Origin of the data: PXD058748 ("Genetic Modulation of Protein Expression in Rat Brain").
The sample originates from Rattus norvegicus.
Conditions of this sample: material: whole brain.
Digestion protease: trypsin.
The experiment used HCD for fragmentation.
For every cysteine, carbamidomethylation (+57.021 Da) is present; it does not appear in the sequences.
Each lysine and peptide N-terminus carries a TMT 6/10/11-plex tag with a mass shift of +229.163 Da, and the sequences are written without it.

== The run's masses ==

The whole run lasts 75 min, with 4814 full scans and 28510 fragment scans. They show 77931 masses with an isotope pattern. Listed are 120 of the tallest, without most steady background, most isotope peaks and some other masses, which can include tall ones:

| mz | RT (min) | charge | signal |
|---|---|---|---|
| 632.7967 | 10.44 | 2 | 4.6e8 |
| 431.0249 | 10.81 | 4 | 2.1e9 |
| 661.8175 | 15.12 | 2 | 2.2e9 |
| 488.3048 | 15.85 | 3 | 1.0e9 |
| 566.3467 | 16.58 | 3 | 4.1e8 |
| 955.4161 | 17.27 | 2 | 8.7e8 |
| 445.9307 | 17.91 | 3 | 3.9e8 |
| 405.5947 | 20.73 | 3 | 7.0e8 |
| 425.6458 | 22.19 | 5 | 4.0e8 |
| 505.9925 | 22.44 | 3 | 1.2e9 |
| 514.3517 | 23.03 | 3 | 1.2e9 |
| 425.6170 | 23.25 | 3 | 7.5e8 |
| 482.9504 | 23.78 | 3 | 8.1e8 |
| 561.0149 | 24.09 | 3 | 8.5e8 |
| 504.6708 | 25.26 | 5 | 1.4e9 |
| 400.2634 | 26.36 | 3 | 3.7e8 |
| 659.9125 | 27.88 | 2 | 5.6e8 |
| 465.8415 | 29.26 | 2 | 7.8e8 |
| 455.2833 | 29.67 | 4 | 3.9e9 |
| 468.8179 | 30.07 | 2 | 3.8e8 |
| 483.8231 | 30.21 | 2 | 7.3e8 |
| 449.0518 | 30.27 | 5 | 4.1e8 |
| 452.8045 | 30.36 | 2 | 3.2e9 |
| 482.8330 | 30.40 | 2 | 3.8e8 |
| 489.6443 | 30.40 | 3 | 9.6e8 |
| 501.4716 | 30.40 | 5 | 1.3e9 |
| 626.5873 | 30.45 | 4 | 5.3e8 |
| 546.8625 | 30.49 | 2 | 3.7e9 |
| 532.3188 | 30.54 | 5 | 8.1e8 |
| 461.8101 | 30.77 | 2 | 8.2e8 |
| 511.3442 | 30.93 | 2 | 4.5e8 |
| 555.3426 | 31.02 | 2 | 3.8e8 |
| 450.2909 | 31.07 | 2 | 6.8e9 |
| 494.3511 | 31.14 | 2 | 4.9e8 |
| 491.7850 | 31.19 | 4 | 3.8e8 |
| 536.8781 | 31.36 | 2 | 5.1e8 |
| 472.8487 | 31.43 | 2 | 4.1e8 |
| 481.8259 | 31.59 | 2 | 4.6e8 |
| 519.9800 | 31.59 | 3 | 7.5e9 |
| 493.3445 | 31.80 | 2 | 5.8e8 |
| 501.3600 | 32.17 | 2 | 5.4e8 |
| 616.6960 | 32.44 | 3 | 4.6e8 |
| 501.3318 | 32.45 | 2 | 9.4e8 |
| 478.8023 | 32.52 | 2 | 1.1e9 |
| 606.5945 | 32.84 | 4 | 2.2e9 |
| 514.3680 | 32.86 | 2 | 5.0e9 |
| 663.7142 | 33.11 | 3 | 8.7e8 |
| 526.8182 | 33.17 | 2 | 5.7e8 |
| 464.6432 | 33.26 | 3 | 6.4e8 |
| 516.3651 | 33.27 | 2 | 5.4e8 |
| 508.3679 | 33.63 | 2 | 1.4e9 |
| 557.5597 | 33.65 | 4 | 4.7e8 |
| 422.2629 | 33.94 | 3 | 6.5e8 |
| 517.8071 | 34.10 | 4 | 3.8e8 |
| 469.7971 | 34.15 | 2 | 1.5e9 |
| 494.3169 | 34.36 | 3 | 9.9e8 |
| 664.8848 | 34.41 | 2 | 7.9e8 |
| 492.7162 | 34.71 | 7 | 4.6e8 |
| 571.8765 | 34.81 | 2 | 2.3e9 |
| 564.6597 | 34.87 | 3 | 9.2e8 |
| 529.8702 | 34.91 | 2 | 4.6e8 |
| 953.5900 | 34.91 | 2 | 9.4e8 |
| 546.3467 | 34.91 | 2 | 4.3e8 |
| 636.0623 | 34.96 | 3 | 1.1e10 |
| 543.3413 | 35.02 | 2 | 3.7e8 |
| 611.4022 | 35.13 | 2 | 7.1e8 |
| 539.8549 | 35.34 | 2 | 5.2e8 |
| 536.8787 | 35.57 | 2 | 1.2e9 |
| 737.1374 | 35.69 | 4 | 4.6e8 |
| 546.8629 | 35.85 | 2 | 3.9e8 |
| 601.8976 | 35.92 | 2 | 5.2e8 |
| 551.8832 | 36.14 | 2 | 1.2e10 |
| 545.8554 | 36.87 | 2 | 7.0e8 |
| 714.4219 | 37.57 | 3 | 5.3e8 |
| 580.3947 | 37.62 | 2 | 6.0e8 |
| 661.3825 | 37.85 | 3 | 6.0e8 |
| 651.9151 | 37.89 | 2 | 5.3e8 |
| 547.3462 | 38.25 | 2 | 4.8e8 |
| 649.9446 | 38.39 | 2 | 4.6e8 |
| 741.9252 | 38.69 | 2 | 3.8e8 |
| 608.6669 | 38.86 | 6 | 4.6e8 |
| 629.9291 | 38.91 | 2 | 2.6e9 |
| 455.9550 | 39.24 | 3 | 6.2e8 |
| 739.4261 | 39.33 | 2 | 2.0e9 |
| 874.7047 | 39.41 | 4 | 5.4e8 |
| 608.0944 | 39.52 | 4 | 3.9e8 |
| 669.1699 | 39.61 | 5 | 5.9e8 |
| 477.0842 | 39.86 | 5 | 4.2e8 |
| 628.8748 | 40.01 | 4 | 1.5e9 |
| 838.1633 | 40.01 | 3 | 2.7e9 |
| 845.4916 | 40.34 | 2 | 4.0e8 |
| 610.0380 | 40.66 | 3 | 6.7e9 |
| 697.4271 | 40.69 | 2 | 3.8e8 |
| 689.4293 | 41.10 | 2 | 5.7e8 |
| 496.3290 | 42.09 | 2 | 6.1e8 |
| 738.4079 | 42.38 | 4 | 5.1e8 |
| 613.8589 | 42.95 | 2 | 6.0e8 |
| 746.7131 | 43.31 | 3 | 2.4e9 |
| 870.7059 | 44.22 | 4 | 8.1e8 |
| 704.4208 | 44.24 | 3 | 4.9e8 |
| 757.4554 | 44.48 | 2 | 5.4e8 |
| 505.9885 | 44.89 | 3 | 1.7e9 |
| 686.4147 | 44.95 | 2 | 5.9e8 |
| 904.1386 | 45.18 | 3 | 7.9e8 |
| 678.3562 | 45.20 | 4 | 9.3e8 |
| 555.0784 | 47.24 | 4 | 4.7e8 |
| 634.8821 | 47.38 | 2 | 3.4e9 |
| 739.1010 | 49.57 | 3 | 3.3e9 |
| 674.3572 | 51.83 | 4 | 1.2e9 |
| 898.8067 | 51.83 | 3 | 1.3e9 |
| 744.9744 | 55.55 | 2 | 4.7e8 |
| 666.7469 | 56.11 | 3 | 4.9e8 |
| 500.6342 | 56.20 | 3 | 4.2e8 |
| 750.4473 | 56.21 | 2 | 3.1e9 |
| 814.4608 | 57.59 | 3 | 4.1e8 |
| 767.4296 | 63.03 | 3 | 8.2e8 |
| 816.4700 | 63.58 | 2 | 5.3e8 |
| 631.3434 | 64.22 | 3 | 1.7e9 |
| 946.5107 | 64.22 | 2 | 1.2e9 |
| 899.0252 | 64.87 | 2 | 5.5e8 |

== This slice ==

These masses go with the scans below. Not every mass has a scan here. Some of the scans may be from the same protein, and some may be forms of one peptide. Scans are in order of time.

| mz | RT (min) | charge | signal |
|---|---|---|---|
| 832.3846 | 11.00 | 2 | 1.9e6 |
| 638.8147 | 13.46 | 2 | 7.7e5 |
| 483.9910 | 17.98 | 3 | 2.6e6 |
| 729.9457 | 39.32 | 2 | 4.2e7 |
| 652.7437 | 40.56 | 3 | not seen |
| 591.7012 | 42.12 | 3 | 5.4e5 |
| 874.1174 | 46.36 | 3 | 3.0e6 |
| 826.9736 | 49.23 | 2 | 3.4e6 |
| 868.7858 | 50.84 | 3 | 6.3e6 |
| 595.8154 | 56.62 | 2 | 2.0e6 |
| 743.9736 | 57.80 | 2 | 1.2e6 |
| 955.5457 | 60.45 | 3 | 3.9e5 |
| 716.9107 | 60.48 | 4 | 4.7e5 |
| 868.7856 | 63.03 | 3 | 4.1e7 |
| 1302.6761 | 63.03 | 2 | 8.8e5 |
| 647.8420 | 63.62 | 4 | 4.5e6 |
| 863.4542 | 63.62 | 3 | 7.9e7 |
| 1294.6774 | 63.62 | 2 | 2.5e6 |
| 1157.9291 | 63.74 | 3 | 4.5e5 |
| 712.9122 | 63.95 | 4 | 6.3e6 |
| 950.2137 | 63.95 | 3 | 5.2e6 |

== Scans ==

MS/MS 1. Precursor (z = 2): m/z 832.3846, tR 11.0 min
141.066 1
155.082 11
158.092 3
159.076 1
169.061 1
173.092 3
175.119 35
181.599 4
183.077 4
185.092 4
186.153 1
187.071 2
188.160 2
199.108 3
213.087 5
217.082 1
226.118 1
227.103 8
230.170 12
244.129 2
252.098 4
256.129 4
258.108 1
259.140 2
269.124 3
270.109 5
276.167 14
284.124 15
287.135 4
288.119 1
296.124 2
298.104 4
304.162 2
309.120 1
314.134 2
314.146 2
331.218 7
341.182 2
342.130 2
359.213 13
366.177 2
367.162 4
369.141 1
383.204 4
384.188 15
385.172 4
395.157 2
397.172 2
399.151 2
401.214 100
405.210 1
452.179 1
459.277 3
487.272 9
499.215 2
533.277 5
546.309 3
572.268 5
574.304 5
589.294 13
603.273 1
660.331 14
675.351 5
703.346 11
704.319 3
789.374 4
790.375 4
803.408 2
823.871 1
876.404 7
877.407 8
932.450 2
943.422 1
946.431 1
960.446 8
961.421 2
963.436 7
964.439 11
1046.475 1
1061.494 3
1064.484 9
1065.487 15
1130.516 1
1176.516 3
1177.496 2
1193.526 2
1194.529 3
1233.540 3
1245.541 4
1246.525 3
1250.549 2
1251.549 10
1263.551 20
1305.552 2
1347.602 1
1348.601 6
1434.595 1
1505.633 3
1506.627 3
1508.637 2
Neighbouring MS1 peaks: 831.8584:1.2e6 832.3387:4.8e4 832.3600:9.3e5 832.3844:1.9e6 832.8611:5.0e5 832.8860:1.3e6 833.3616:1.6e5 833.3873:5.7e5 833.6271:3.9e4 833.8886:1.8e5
Putative peptide: EQSEQETSDPER
Assignment confidence: 0.99
Ion assignments: {"y1-NH3": 158.092, "y1": 175.119, "int(DP-CO)": 185.092, "int(PE-CO)": 199.108, "int(DP)": 213.087, "int(SE)": 217.082, "int(PE)": 227.103, "intact tag": 230.170, "int(EQ)": 258.108, "y2-NH3": 287.135, "y2": 304.162, "a1": 331.218, "int(DPE)": 342.130, "b1": 359.213, "y3-H2O": 383.204, "y3-NH3": 384.188, "y3": 401.214, "a2": 459.277, "b2": 487.272, "y4-NH3": 499.215, "a3": 546.309, "b3": 574.304, "y5": 603.273, "a4": 675.351, "b4": 703.346, "y6": 704.319, "p-NH3 2+": 823.871, "a6": 932.450, "b6-NH3": 943.422, "b6": 960.446, "y8": 961.421, "b7": 1061.494, "b8-H2O": 1130.516, "y10": 1177.496, "b9-H2O": 1245.541, "b9-NH3": 1246.525, "b9": 1263.551, "y11": 1305.552}

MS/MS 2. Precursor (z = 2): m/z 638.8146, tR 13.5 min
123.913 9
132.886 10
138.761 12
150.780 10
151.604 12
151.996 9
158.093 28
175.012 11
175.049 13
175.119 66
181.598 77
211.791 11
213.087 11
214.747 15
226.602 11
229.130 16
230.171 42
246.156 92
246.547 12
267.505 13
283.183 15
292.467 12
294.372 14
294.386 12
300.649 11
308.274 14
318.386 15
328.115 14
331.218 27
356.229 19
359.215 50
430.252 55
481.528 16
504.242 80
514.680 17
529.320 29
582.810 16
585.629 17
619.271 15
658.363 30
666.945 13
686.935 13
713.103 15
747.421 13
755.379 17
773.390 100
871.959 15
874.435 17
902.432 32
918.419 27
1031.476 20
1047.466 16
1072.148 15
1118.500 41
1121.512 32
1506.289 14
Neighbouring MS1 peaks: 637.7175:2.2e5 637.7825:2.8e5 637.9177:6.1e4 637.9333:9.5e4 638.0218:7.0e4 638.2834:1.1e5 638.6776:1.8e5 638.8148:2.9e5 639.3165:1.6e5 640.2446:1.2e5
Putative peptide: EAVEDEEAR
Assignment confidence: 0.99
Ion assignments: {"y1-NH3": 158.093, "y1": 175.119, "y2-NH3": 229.130, "intact tag": 230.171, "y2": 246.156, "a1": 331.218, "b1": 359.215, "b2": 430.252, "y4": 504.242, "b3": 529.320, "y5": 619.271, "b4": 658.363, "b5-H2O": 755.379, "b5": 773.390, "a6": 874.435, "b6": 902.432, "y8": 918.419, "b7": 1031.476}

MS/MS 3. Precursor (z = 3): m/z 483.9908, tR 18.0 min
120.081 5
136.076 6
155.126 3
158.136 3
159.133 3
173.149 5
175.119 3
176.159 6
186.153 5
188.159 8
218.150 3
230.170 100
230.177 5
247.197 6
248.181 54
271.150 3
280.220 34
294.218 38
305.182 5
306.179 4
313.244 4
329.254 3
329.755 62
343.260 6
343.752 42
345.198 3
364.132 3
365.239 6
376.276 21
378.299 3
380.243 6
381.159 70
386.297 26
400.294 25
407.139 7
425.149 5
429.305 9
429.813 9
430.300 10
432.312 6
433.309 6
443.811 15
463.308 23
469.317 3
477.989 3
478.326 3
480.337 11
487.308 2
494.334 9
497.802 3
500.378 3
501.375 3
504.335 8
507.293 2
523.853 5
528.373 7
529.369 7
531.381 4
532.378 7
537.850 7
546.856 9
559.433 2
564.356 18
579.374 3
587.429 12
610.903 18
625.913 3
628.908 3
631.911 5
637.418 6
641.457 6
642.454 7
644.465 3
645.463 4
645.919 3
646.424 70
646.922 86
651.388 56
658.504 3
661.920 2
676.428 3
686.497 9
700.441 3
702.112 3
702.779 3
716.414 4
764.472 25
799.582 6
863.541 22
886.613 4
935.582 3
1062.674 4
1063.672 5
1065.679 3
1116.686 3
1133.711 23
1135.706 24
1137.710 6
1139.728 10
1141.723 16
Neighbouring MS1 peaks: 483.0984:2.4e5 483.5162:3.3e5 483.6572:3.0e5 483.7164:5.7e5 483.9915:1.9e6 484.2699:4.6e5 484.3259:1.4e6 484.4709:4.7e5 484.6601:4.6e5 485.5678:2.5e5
Putative peptide: KVISTSK
Assignment confidence: 0.85
Other contenders: KVLSTSK, 0.10
The sequence fits with Ile and with Leu.
Ion assignments for the leading candidate: {"intact tag": 230.170, "b1 2+": 294.218, "b2 2+": 343.752, "y1": 376.276, "b3 2+": 400.294, "b4 2+": 443.811, "y2": 463.308, "p-H2O 3+": 477.989, "p-H2O 3+ 13C": 478.326, "b5 2+": 494.334, "b6 2+": 537.850, "a1": 559.433, "y3": 564.356, "b1": 587.429, "y4": 651.388, "a2": 658.504, "b2": 686.497, "y5": 764.472, "b3": 799.582, "y6": 863.541, "b4": 886.613}

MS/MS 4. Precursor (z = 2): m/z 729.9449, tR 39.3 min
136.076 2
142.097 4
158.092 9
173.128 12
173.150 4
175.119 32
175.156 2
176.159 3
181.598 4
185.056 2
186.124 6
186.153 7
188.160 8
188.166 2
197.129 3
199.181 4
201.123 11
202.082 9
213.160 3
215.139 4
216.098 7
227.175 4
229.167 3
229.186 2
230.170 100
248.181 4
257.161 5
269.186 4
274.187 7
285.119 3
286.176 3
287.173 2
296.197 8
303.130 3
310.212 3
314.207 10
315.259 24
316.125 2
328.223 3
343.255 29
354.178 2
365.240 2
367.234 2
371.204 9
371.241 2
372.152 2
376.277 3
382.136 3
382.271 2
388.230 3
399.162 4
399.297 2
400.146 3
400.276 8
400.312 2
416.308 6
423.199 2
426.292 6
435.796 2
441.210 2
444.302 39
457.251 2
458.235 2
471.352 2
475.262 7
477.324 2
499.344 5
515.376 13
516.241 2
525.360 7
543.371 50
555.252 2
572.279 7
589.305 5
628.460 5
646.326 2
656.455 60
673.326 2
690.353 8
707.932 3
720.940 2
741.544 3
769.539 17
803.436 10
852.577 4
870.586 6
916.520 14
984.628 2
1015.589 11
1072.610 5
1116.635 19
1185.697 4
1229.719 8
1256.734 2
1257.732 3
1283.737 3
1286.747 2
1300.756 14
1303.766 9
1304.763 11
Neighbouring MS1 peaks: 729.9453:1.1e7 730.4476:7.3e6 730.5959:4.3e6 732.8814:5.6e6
Putative peptide: LTVLITNSNVR
Assignment confidence: 0.99
Ion assignments: {"y1-NH3": 158.092, "int(TV-CO)": 173.128, "y1": 175.119, "int(IT-H2O)": 197.129, "int(LI-CO)": 199.181, "int(TV)": 201.123, "int(NS)": 202.082, "int(VL)": 213.160, "int(IT)": 215.139, "int(TN)": 216.098, "int(LI)": 227.175, "intact tag": 230.170, "y2-NH3": 257.161, "y2": 274.187, "int(TNS-H2O)": 285.119, "int(TVL-H2O)": 296.197, "int(TNS)": 303.130, "int(LIT-H2O)": 310.212, "int(TVL)": 314.207, "a1": 315.259, "int(NSN)": 316.125, "int(LIT)": 328.223, "b1": 343.255, "y3-NH3": 371.204, "y3": 388.230, "a2": 416.308, "b2-H2O": 426.292, "b2": 444.302, "y4-H2O": 457.251, "y4-NH3": 458.235, "y4": 475.262, "a3": 515.376, "b3-H2O": 525.360, "b3": 543.371, "y5-NH3": 572.279, "y5": 589.305, "a4": 628.460, "b4": 656.455, "y6-NH3": 673.326, "y6": 690.353, "p-H2O 2+": 720.940, "a5": 741.544, "b5": 769.539, "y7": 803.436, "b6-H2O": 852.577, "b6": 870.586, "y8": 916.520, "b7": 984.628, "y9": 1015.589, "y10": 1116.635, "b9": 1185.697}

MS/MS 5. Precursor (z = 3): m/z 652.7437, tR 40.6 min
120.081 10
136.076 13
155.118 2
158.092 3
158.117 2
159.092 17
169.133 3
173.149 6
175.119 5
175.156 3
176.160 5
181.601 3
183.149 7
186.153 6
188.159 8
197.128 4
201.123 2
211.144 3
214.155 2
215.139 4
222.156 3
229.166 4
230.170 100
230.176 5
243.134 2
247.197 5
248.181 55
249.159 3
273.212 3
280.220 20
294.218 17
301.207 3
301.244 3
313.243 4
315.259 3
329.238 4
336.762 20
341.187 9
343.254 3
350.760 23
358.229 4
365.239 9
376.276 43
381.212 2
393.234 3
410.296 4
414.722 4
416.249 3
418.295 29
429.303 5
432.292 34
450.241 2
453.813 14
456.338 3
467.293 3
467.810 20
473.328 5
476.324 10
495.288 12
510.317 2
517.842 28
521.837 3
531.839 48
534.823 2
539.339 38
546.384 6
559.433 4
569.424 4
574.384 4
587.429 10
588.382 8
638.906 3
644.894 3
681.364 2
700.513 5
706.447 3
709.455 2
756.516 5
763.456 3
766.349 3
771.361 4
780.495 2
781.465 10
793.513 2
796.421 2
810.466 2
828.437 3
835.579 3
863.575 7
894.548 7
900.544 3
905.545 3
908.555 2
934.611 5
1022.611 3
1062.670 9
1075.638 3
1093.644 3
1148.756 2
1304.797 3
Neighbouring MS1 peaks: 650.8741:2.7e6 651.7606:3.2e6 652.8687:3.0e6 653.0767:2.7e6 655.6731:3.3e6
Putative peptide: KLYAQLEIYK
Assignment confidence: 0.99
Ion assignments: {"imm Y": 136.076, "intact tag": 230.170, "b1 2+": 294.218, "b2 2+": 350.760, "y1": 376.276, "b3 2+": 432.292, "b4 2+": 467.810, "b5 2+": 531.839, "y2": 539.339, "a1": 559.433, "b1": 587.429, "b6 2+": 588.382, "b2": 700.513, "y4-H2O": 763.456, "y4": 781.465, "a3": 835.579, "b3": 863.575, "y5": 894.548, "b4": 934.611, "y6": 1022.611, "b5": 1062.670, "y7-H2O": 1075.638, "y7": 1093.644, "b7": 1304.797}
Probably co-isolated: AGHWFATTTPIIGK (3+, m/z 653.38): b2 358.229, b3 495.288, y3 546.384, b4 681.364, y5 756.516, b5 828.437

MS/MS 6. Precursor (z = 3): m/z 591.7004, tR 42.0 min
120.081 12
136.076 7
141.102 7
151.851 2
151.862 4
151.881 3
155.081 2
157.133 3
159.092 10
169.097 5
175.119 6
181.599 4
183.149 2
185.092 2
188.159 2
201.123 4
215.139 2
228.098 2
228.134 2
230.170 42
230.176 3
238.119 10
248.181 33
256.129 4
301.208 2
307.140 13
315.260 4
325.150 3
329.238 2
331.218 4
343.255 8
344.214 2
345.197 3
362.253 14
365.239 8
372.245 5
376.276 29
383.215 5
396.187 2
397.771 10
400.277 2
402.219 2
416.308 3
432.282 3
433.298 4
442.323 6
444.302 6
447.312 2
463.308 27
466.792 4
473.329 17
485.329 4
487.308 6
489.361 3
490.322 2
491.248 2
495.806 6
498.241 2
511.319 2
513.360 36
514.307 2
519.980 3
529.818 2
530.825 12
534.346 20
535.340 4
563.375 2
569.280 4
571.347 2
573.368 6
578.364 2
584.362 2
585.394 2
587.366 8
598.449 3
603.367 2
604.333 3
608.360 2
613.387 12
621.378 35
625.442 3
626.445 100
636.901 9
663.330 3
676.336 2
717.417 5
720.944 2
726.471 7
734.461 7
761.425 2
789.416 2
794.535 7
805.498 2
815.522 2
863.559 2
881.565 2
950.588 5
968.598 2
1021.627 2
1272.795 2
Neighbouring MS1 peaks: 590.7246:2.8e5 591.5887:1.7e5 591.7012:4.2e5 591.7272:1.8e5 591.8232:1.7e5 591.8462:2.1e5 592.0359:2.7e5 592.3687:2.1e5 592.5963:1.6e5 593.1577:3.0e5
Putative peptide: IVALPASSALSASK
Assignment confidence: 0.99
Ion assignments: {"int(PA-CO)": 141.102, "int(PA)": 169.097, "int(LS)": 201.123, "intact tag": 230.170, "int(PAS-H2O)": 238.119, "int(PAS)": 256.129, "a1": 315.260, "b1": 343.255, "y1": 376.276, "b2": 442.323, "y2": 463.308, "b3": 513.360, "y3": 534.346, "a4": 598.449, "y4-H2O": 603.367, "y4": 621.378, "b4": 626.445, "y5": 734.461, "b6": 794.535, "y6": 805.498, "b7-H2O": 863.559, "b7": 881.565, "b8-H2O": 950.588, "b8": 968.598, "b9-H2O": 1021.627}

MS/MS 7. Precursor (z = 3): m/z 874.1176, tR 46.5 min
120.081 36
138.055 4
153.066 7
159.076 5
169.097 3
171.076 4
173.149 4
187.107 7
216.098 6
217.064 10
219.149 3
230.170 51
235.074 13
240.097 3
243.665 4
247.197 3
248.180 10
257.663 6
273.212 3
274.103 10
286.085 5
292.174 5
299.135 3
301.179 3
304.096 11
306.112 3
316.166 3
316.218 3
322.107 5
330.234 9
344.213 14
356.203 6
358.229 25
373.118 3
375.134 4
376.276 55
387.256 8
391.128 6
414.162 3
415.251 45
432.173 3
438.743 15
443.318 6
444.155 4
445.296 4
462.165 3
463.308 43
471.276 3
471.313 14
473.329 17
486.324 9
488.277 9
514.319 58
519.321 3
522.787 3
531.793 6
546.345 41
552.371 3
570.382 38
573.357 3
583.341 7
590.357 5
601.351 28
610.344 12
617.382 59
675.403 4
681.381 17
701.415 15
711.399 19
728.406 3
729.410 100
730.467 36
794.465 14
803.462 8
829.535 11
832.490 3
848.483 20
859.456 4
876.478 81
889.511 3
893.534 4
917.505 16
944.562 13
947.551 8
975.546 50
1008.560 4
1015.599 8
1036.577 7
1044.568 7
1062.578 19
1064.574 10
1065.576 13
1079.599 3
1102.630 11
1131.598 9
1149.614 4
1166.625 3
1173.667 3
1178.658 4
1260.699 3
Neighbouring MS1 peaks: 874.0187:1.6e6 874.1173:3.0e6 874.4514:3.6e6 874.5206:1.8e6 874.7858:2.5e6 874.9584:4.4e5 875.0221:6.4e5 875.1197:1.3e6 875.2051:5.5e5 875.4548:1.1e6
Putative peptide: NAVSQFVSSM(ox)SASADVLAM(ox)SK
Assignment confidence: 0.99
Ion assignments: {"imm F": 120.081, "int(SA)": 159.076, "int(VS-H2O)": 169.097, "int(VS)": 187.107, "int(SQ)": 216.098, "int(SM(ox)-H2O)": 217.064, "intact tag": 230.170, "int(SM(ox))": 235.074, "int(SAD)": 274.103, "int(SSM(ox)-H2O)": 304.096, "int(M(ox)SA)": 306.112, "a1": 316.218, "int(SSM(ox))": 322.107, "b1": 344.213, "y1": 376.276, "a2": 387.256, "b2": 415.251, "y2-H2O": 445.296, "y2": 463.308, "a3": 486.324, "b3": 514.319, "y8-NH3 2+": 531.793, "y3-CH4SO": 546.345, "a4": 573.357, "b4-H2O": 583.341, "b4": 601.351, "y3": 610.344, "y4-CH4SO": 617.382, "y4": 681.381, "a5": 701.415, "b5-H2O": 711.399, "b5": 729.410, "y5-CH4SO": 730.467, "y5": 794.465, "y6-CH4SO": 829.535, "a6": 848.483, "b6-NH3": 859.456, "b6": 876.478, "y6": 893.534, "y7-CH4SO": 944.562, "a7": 947.551, "b7": 975.546, "y7": 1008.560, "y8-CH4SO": 1015.599, "b8-H2O": 1044.568, "b8": 1062.578, "y8": 1079.599, "y9-CH4SO": 1102.630, "b9-H2O": 1131.598, "b9": 1149.614, "y9": 1166.625, "y10-CH4SO": 1173.667, "y11-CH4SO": 1260.699}

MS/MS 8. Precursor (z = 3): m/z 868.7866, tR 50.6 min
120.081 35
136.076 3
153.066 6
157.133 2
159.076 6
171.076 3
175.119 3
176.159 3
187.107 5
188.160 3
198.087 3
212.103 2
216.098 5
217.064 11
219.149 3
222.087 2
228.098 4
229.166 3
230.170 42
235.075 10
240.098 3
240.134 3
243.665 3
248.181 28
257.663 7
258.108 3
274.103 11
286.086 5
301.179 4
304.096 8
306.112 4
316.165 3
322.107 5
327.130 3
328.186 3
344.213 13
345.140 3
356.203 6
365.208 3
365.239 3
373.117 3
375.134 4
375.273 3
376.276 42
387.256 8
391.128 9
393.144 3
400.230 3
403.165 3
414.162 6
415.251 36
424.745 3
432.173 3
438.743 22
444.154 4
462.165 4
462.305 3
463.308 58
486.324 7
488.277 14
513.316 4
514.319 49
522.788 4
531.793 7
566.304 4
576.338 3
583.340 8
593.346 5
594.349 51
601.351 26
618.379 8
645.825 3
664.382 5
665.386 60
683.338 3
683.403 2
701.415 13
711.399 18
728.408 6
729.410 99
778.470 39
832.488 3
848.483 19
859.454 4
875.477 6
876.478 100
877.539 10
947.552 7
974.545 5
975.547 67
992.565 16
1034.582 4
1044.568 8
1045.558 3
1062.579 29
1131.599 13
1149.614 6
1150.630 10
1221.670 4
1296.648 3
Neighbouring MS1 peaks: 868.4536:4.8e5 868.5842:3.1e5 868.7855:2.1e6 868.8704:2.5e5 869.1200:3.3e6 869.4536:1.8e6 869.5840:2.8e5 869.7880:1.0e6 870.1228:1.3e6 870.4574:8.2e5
Relative to scan 7, this peptide measures about 15.99 Da lighter. The peaks in common include scan 7's b4, b5, b6, b7, b8, b9, y1 and y2. Shifted by that mass: scan 7's y3 to 594.349, y4 to 665.386, y5 to 778.470, y6 to 877.539, y7 to 992.565.
Putative peptide: NAVSQFVSSM(ox)SASADVLAMSK
Assignment confidence: 0.99
Ion assignments: {"imm F": 120.081, "int(SA)": 159.076, "int(VS)": 187.107, "int(SQ-H2O)": 198.087, "int(SQ)": 216.098, "int(SM(ox)-H2O)": 217.064, "intact tag": 230.170, "int(SM(ox))": 235.075, "int(SAD)": 274.103, "int(SSM(ox)-H2O)": 304.096, "int(M(ox)SA)": 306.112, "int(SSM(ox))": 322.107, "int(DVL)": 328.186, "b1": 344.213, "int(ASAD)": 345.140, "y1": 376.276, "a2": 387.256, "int(SM(ox)SA)": 393.144, "b2": 415.251, "y2": 463.308, "a3": 486.324, "y7-NH3 2+": 488.277, "b3": 514.319, "y3-H2O": 576.338, "b4-H2O": 583.340, "y3": 594.349, "b4": 601.351, "y4": 665.386, "a5": 701.415, "b5-H2O": 711.399, "b5": 729.410, "y5": 778.470, "a6": 848.483, "b6-NH3": 859.454, "b6": 876.478, "y6": 877.539, "a7": 947.552, "b7": 975.547, "y7": 992.565, "a8": 1034.582, "b8-H2O": 1044.568, "b8-NH3": 1045.558, "b8": 1062.579, "b9-H2O": 1131.599, "b9": 1149.614, "y9": 1150.630, "y10": 1221.670, "b10": 1296.648}

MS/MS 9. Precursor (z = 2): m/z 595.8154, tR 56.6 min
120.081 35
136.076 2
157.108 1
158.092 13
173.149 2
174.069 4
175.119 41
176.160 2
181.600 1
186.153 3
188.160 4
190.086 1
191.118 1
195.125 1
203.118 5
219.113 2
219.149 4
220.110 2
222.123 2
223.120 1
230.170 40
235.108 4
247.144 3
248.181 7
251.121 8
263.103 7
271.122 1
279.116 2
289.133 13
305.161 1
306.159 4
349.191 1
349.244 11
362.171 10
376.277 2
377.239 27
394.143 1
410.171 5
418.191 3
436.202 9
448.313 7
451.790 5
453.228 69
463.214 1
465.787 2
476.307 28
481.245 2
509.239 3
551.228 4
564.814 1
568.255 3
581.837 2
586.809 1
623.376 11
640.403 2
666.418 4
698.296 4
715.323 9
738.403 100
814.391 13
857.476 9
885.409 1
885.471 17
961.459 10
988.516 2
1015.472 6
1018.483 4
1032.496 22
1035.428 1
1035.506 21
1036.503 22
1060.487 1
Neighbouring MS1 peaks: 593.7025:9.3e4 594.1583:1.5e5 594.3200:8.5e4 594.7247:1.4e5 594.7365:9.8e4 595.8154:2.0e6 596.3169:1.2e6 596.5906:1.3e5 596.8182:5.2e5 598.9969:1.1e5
Putative peptide: FVFDFMR
Assignment confidence: 0.99
Ion assignments: {"imm F": 120.081, "y1-H2O": 157.108, "y1-NH3": 158.092, "y1": 175.119, "int(VF-CO)": 219.149, "intact tag": 230.170, "int(FD-CO)": 235.108, "int(VF)": 247.144, "int(FM-CO)": 251.121, "int(FD)": 263.103, "int(FM)": 279.116, "y2-NH3": 289.133, "y2": 306.159, "a1": 349.244, "int(VFD)": 362.171, "b1": 377.239, "int(DFM)": 394.143, "int(FDF)": 410.171, "y3-NH3": 436.202, "a2": 448.313, "y3": 453.228, "b2": 476.307, "int(VFDF)": 509.239, "y4-NH3": 551.228, "y4": 568.255, "p-H2O 2+": 586.809, "b3": 623.376, "y5-NH3": 698.296, "y5": 715.323, "b4": 738.403, "y6": 814.391, "a5": 857.476, "b5": 885.471}

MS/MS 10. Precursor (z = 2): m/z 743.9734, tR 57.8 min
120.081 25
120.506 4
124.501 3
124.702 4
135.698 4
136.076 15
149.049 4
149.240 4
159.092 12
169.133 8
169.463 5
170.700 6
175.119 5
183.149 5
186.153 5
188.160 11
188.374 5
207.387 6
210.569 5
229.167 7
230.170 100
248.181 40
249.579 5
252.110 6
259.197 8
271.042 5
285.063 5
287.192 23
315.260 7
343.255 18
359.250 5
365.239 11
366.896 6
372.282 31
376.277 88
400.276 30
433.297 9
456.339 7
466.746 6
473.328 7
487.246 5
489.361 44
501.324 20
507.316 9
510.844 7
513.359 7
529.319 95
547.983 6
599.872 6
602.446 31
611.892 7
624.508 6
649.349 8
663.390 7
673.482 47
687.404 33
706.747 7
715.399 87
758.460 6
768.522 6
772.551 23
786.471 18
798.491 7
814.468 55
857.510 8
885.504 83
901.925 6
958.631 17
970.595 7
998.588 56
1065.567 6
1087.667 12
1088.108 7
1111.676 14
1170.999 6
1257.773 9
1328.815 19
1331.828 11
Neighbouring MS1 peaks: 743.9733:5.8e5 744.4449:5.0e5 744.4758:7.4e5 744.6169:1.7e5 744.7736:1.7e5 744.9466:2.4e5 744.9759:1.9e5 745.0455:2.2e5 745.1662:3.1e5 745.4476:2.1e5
Putative peptide: GLEWVALIK
Assignment confidence: 0.99
Ion assignments: {"imm W": 159.092, "intact tag": 230.170, "a1": 259.197, "b1": 287.192, "y1-NH3": 359.250, "a2": 372.282, "y1": 376.277, "b2": 400.276, "y2": 489.361, "a3": 501.324, "b3": 529.319, "y3": 602.446, "y4": 673.482, "a4": 687.404, "b4": 715.399, "y5": 772.551, "a5": 786.471, "b5": 814.468, "a6": 857.510, "b6": 885.504, "y6": 958.631, "a7": 970.595, "b7": 998.588, "y7": 1087.667, "b8": 1111.676}

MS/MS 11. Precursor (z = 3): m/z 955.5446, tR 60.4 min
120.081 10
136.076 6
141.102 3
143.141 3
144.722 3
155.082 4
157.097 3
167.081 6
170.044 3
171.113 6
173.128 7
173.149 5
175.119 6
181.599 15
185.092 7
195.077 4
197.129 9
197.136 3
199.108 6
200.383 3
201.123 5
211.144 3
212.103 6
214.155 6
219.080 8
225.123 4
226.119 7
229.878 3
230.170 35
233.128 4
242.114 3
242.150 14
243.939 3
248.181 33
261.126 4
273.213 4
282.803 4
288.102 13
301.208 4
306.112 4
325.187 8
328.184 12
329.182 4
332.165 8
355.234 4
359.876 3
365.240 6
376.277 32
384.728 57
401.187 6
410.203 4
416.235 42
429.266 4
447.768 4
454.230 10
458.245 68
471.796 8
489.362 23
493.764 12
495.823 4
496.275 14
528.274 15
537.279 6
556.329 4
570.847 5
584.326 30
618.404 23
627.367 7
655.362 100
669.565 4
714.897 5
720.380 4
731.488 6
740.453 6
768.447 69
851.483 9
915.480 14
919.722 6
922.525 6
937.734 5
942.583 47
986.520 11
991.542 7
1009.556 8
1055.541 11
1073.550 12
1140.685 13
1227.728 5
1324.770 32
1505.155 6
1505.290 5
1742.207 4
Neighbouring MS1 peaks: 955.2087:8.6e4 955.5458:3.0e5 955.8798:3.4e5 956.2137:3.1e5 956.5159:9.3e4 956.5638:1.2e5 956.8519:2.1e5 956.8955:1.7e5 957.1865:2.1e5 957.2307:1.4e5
Putative peptide: ADPAALM(ox)ASLQLLPSPTPNLEIK
Assignment confidence: 0.99
Ion assignments: {"int(PS-CO)": 157.097, "int(PS-H2O)": 167.081, "int(PT-CO)": 171.113, "int(SL-CO)": 173.128, "int(PS)": 185.092, "int(PT)": 199.108, "int(SL)": 201.123, "int(LP)": 211.144, "int(PN)": 212.103, "int(LQ-CO)": 214.155, "int(M(ox)A)": 219.080, "intact tag": 230.170, "int(LQ)": 242.150, "int(LM(ox))": 261.126, "a1": 273.213, "int(M(ox)AS-H2O)": 288.102, "b1": 301.208, "int(M(ox)AS)": 306.112, "int(PNL)": 325.187, "int(SLQ)": 329.182, "int(ALM(ox))": 332.165, "int(LQL)": 355.234, "y1": 376.277, "int(PTPN)": 410.203, "b2": 416.235, "int(PNLE)": 454.230, "y6 2+": 471.796, "y2": 489.362, "a4": 556.329, "y8 2+": 570.847, "b4": 584.326, "y3": 618.404, "a5": 627.367, "b5": 655.362, "y4": 731.488, "a6": 740.453, "b6": 768.447, "b7-CH4SO": 851.483, "b7": 915.480, "b8-CH4SO": 922.525, "y6": 942.583, "b8": 986.520, "b9-CH4SO": 1009.556, "b9-H2O": 1055.541, "b9": 1073.550, "y8": 1140.685, "y9": 1227.728, "y10": 1324.770}

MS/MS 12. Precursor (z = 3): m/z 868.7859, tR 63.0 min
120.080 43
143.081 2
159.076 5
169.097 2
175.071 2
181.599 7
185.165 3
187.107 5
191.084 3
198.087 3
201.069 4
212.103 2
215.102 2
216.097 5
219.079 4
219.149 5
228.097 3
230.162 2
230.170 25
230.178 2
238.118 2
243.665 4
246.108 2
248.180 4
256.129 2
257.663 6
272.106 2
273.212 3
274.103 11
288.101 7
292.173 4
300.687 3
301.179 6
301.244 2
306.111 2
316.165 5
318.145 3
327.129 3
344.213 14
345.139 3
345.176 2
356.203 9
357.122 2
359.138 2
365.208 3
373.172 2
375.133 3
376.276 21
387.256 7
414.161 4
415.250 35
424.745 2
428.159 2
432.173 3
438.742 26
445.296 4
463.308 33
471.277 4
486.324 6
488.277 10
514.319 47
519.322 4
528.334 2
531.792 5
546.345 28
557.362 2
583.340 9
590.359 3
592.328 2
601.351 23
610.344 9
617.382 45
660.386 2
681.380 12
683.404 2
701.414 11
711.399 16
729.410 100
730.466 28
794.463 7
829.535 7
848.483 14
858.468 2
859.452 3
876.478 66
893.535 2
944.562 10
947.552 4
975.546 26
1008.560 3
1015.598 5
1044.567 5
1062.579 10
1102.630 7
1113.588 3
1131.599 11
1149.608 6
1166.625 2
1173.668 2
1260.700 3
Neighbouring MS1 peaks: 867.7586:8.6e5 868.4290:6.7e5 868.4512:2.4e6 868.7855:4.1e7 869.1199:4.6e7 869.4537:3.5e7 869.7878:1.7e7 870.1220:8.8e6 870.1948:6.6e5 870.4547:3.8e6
The same precursor as scan 8, but 12 min later. A modification may sit on another residue here, which would move the fragments between the two sites. Recurring here: scan 8's b4, b5, b6, b7, b8, b9, y1 and y2.
Putative peptide: NAVSQFVSSMSASADVLAM(ox)SK
Assignment confidence: 0.99
Ion assignments: {"imm F": 120.080, "int(SA)": 159.076, "int(VS-H2O)": 169.097, "int(SS)": 175.071, "int(VS)": 187.107, "int(SM-CO)": 191.084, "int(SQ-H2O)": 198.087, "int(SM-H2O)": 201.069, "int(DV)": 215.102, "int(SQ)": 216.097, "int(SM)": 219.079, "int(SAS-H2O)": 228.097, "intact tag": 230.170, "int(SAS)": 246.108, "int(SAD)": 274.103, "int(SSM-H2O)": 288.101, "int(SSM)": 306.111, "b1": 344.213, "int(ASAD)": 345.139, "int(SADV)": 373.172, "y1": 376.276, "a2": 387.256, "b2": 415.250, "y2-H2O": 445.296, "y2": 463.308, "a3": 486.324, "b3": 514.319, "y8-NH3 2+": 531.792, "y3-CH4SO": 546.345, "b4-H2O": 583.340, "y3-H2O": 592.328, "b4": 601.351, "y3": 610.344, "y4-CH4SO": 617.382, "y4": 681.380, "a5": 701.414, "b5-H2O": 711.399, "b5": 729.410, "y5-CH4SO": 730.466, "y5": 794.463, "y6-CH4SO": 829.535, "a6": 848.483, "b6-H2O": 858.468, "b6-NH3": 859.452, "b6": 876.478, "y6": 893.535, "y7-CH4SO": 944.562, "a7": 947.552, "b7": 975.546, "y7": 1008.560, "y8-CH4SO": 1015.598, "b8-H2O": 1044.567, "b8": 1062.579, "y9-CH4SO": 1102.630, "b9-H2O": 1131.599, "b9": 1149.608, "y9": 1166.625, "y10-CH4SO": 1173.668, "y11-CH4SO": 1260.700}

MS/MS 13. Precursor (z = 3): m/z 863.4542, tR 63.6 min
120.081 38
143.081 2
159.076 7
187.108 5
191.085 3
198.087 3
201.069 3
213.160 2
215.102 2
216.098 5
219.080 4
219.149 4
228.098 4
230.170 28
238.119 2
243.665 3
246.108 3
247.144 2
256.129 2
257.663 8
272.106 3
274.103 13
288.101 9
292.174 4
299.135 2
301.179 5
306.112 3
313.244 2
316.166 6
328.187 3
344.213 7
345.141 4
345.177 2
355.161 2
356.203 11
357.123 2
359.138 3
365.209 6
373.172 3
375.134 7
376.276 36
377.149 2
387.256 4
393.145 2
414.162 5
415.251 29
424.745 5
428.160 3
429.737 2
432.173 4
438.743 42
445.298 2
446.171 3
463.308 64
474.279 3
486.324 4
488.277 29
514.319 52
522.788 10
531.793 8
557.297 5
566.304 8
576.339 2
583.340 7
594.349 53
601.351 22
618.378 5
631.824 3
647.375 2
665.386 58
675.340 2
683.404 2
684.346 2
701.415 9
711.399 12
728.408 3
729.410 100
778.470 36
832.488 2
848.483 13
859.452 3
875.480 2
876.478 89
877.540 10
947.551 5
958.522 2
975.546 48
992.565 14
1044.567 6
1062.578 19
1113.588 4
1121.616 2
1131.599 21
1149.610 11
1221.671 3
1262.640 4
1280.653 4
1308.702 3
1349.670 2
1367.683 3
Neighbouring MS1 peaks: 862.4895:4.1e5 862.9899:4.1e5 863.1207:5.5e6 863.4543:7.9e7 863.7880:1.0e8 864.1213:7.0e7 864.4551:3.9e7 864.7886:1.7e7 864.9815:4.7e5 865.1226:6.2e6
Compared with scan 12, the neutral mass is about 16.00 Da lighter. Shared peaks include that scan's b4, b5, b6, b7, b8, b9, y1 and y2. Shifted by that mass: that scan's y3 to 594.349, y4 to 665.386, y5 to 778.470, y6 to 877.540, y7 to 992.565.
Putative peptide: NAVSQFVSSMSASADVLAMSK
Assignment confidence: 0.99
Ion assignments: {"imm F": 120.081, "int(SA)": 159.076, "int(VS)": 187.108, "int(SM-CO)": 191.085, "int(SQ-H2O)": 198.087, "int(SM-H2O)": 201.069, "int(VL)": 213.160, "int(DV)": 215.102, "int(SQ)": 216.098, "int(SM)": 219.080, "int(FV-CO)": 219.149, "int(SAS-H2O)": 228.098, "intact tag": 230.170, "int(SAS)": 246.108, "int(FV)": 247.144, "int(SAD)": 274.103, "int(SSM-H2O)": 288.101, "int(SSM)": 306.112, "int(DVL)": 328.187, "b1": 344.213, "int(ASAD)": 345.141, "int(SADV)": 373.172, "y1": 376.276, "int(SMSA)": 377.149, "a2": 387.256, "int(SSMS)": 393.145, "b2": 415.251, "y2-H2O": 445.298, "y2": 463.308, "a3": 486.324, "y7-NH3 2+": 488.277, "b3": 514.319, "y3-H2O": 576.339, "b4-H2O": 583.340, "y3": 594.349, "b4": 601.351, "y4-H2O": 647.375, "y4": 665.386, "a5": 701.415, "b5-H2O": 711.399, "b5": 729.410, "y5": 778.470, "a6": 848.483, "b6-NH3": 859.452, "b6": 876.478, "y6": 877.540, "a7": 947.551, "b7-NH3": 958.522, "b7": 975.546, "y7": 992.565, "b8-H2O": 1044.567, "b8": 1062.578, "a9": 1121.616, "b9-H2O": 1131.599, "b9": 1149.610, "y10": 1221.671, "b10-H2O": 1262.640, "b10": 1280.653, "y11": 1308.702, "b11-H2O": 1349.670, "b11": 1367.683}

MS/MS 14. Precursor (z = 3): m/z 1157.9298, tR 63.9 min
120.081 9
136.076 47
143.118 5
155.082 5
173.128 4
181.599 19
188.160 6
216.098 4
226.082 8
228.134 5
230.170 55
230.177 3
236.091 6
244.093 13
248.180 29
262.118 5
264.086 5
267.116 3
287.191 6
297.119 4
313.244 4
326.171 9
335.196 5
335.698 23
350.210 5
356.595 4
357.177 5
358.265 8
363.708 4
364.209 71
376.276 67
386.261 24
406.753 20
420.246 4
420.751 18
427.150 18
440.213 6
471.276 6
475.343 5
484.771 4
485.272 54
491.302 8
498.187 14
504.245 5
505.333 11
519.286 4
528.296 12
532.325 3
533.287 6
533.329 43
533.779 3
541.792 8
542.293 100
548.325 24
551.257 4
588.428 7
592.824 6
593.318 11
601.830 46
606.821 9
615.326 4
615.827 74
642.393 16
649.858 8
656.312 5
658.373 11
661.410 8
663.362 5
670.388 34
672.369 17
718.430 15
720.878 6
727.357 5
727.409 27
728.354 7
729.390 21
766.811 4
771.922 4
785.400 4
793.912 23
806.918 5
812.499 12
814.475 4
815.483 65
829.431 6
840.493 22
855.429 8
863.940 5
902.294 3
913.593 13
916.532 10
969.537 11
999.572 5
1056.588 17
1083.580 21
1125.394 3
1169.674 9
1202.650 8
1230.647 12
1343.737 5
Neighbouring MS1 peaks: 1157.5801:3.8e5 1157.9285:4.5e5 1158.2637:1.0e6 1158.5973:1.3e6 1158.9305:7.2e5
Putative peptide: GVFHGIENFINEASYMSILGM(ox)TPGLGDK
Assignment confidence: 0.65
Other contenders: GVFHGIENFINEASYM(ox)SILGMTPGLGDK, 0.30
The site of the modification is ambiguous.
Ion assignments for the leading candidate: {"imm F": 120.081, "imm Y": 136.076, "int(PG)": 155.082, "int(EN-CO)": 216.098, "int(EN-H2O)": 226.082, "int(IN)": 228.134, "intact tag": 230.170, "int(EN)": 244.093, "int(NF)": 262.118, "b1": 287.191, "b4 2+": 335.698, "int(IEN)": 357.177, "a2": 358.265, "b5 2+": 364.209, "y1": 376.276, "b2": 386.261, "b6 2+": 420.751, "int(PGLGD)": 440.213, "b7 2+": 485.272, "y2": 491.302, "int(IENF)": 504.245, "a3": 505.333, "b8-H2O 2+": 533.287, "b3": 533.329, "b8-NH3 2+": 533.779, "b8 2+": 542.293, "y3": 548.325, "b9-H2O 2+": 606.821, "b9 2+": 615.827, "a4": 642.393, "y4": 661.410, "b10-H2O 2+": 663.362, "b4": 670.388, "b10 2+": 672.369, "y5": 718.430, "b11-NH3 2+": 720.878, "b5": 727.409, "b11 2+": 729.390, "b12-NH3 2+": 785.400, "b12 2+": 793.912, "a6": 812.499, "y6": 815.483, "b13 2+": 829.431, "b6": 840.493, "b14-H2O 2+": 863.940, "y7": 916.532, "b7": 969.537, "y8-CH4SO": 999.572, "y9-CH4SO": 1056.588, "b8": 1083.580, "y10-CH4SO": 1169.674, "a9": 1202.650, "b9": 1230.647, "b10": 1343.737}

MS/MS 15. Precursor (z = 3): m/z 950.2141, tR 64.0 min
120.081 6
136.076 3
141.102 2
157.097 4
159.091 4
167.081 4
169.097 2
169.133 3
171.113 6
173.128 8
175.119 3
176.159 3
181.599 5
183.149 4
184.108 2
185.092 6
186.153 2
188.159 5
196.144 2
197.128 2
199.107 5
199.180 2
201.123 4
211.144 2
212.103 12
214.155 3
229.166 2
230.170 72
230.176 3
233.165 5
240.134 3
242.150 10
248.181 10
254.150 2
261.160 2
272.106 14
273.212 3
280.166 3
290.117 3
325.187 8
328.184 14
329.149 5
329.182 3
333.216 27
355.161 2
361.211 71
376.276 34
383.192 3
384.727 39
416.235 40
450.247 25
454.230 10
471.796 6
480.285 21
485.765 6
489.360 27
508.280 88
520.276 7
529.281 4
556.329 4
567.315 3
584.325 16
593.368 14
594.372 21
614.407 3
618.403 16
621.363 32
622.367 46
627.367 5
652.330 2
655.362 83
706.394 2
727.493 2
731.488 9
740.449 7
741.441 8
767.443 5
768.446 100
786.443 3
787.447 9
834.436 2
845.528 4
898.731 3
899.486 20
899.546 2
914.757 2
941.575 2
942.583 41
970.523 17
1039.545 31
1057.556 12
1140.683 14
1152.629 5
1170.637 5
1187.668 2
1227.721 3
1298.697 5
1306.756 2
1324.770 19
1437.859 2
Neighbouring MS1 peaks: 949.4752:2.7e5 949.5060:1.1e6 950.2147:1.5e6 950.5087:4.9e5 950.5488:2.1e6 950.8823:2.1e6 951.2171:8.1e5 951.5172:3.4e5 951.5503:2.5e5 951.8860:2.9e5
Relative to scan 11, the neutral mass is about 15.99 Da lighter. Shared peaks include that scan's y2, y3, y4, y6, y6 2+, y8, y9 and y10. Shifted by that mass: that scan's b7 to 899.486, b8 to 970.523, b9 to 1057.556.
Putative peptide: ADPAALMASLQLLPSPTPNLEIK
Assignment confidence: 0.99
Ion assignments: {"int(PA-CO)": 141.102, "int(PS-CO)": 157.097, "int(PS-H2O)": 167.081, "int(PA)": 169.097, "int(PT-CO)": 171.113, "int(SL-CO)": 173.128, "int(LP-CO)": 183.149, "int(PN-CO)": 184.108, "int(PS)": 185.092, "int(PT)": 199.107, "int(SL)": 201.123, "int(LP)": 211.144, "int(PN)": 212.103, "int(LQ-CO)": 214.155, "intact tag": 230.170, "int(PAA)": 240.134, "int(LQ)": 242.150, "int(MAS-H2O)": 272.106, "a1": 273.212, "int(MAS)": 290.117, "int(PNL)": 325.187, "int(SLQ)": 329.182, "int(DPAA)": 355.161, "y1": 376.276, "int(PSPT)": 383.192, "b2": 416.235, "int(PNLE)": 454.230, "y6 2+": 471.796, "y2": 489.360, "a4": 556.329, "int(PNLEI)": 567.315, "b4": 584.325, "y3": 618.403, "a5": 627.367, "int(PTPNLE)": 652.330, "b5": 655.362, "y4": 731.488, "a6": 740.449, "b6": 768.446, "y5": 845.528, "b7": 899.486, "y6": 942.583, "b8": 970.523, "b9-H2O": 1039.545, "b9": 1057.556, "y8": 1140.683, "b10-H2O": 1152.629, "b10": 1170.637, "y9": 1227.721, "b11": 1298.697, "y10-H2O": 1306.756, "y10": 1324.770, "y11": 1437.859}

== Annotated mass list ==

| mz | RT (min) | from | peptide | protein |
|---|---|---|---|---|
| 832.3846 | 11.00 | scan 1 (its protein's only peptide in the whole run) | EQSEQETSDPER | Dlg2 (rests on one peptide) |
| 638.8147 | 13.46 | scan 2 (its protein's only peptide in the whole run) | EAVEDEEAR | Magee2 (rests on one peptide) |
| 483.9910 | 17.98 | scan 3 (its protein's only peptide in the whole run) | KVISTSK | Rida (rests on one peptide) |
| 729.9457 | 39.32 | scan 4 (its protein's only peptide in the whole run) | LTVLITNSNVR | Galk1 (rests on one peptide) |
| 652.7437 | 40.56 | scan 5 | KLYAQLEIYK | Gpr158 |
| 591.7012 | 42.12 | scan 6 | IVALPASSALSASK | Gpr158 |
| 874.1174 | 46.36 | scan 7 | NAVSQFVSSM(ox)SASADVLAM(ox)SK | Uqcrfs1 |
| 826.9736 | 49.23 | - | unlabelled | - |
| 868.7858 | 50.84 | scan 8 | NAVSQFVSSM(ox)SASADVLAMSK | Uqcrfs1 |
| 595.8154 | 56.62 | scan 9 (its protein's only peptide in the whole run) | FVFDFMR | Wdfy3 (rests on one peptide) |
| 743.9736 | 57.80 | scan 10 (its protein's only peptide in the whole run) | GLEWVALIK | Ig-like domain-containing protein (A0ABK0LDR5) (rests on one peptide) |
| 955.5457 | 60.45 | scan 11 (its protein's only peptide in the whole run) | ADPAALM(ox)ASLQLLPSPTPNLEIK | Aldh1a2 (rests on one peptide) |
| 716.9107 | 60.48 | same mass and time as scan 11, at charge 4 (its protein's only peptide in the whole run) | ADPAALM(ox)ASLQLLPSPTPNLEIK | Aldh1a2 (rests on one peptide) |
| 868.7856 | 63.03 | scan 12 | NAVSQFVSSMSASADVLAM(ox)SK | Uqcrfs1 |
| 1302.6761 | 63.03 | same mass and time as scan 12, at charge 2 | NAVSQFVSSMSASADVLAM(ox)SK | Uqcrfs1 |
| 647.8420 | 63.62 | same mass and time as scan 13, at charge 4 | NAVSQFVSSMSASADVLAMSK | Uqcrfs1 |
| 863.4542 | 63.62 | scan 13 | NAVSQFVSSMSASADVLAMSK | Uqcrfs1 |
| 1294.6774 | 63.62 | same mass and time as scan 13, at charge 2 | NAVSQFVSSMSASADVLAMSK | Uqcrfs1 |
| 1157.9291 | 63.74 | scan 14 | GVFHGIENFINEASYMSILGM(ox)TPGLGDK (site uncertain) | Glud1 |
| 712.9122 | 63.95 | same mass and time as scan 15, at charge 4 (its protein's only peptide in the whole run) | ADPAALMASLQLLPSPTPNLEIK | Aldh1a2 (rests on one peptide) |
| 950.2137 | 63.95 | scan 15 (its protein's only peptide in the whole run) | ADPAALMASLQLLPSPTPNLEIK | Aldh1a2 (rests on one peptide) |

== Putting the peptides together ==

- Scans 5 and 6: 2 peptides of Metabotropic glycine receptor (Gpr158, D4A6L0). These scans cover residues 720-729 and 1183-1196 of its 1202 residues.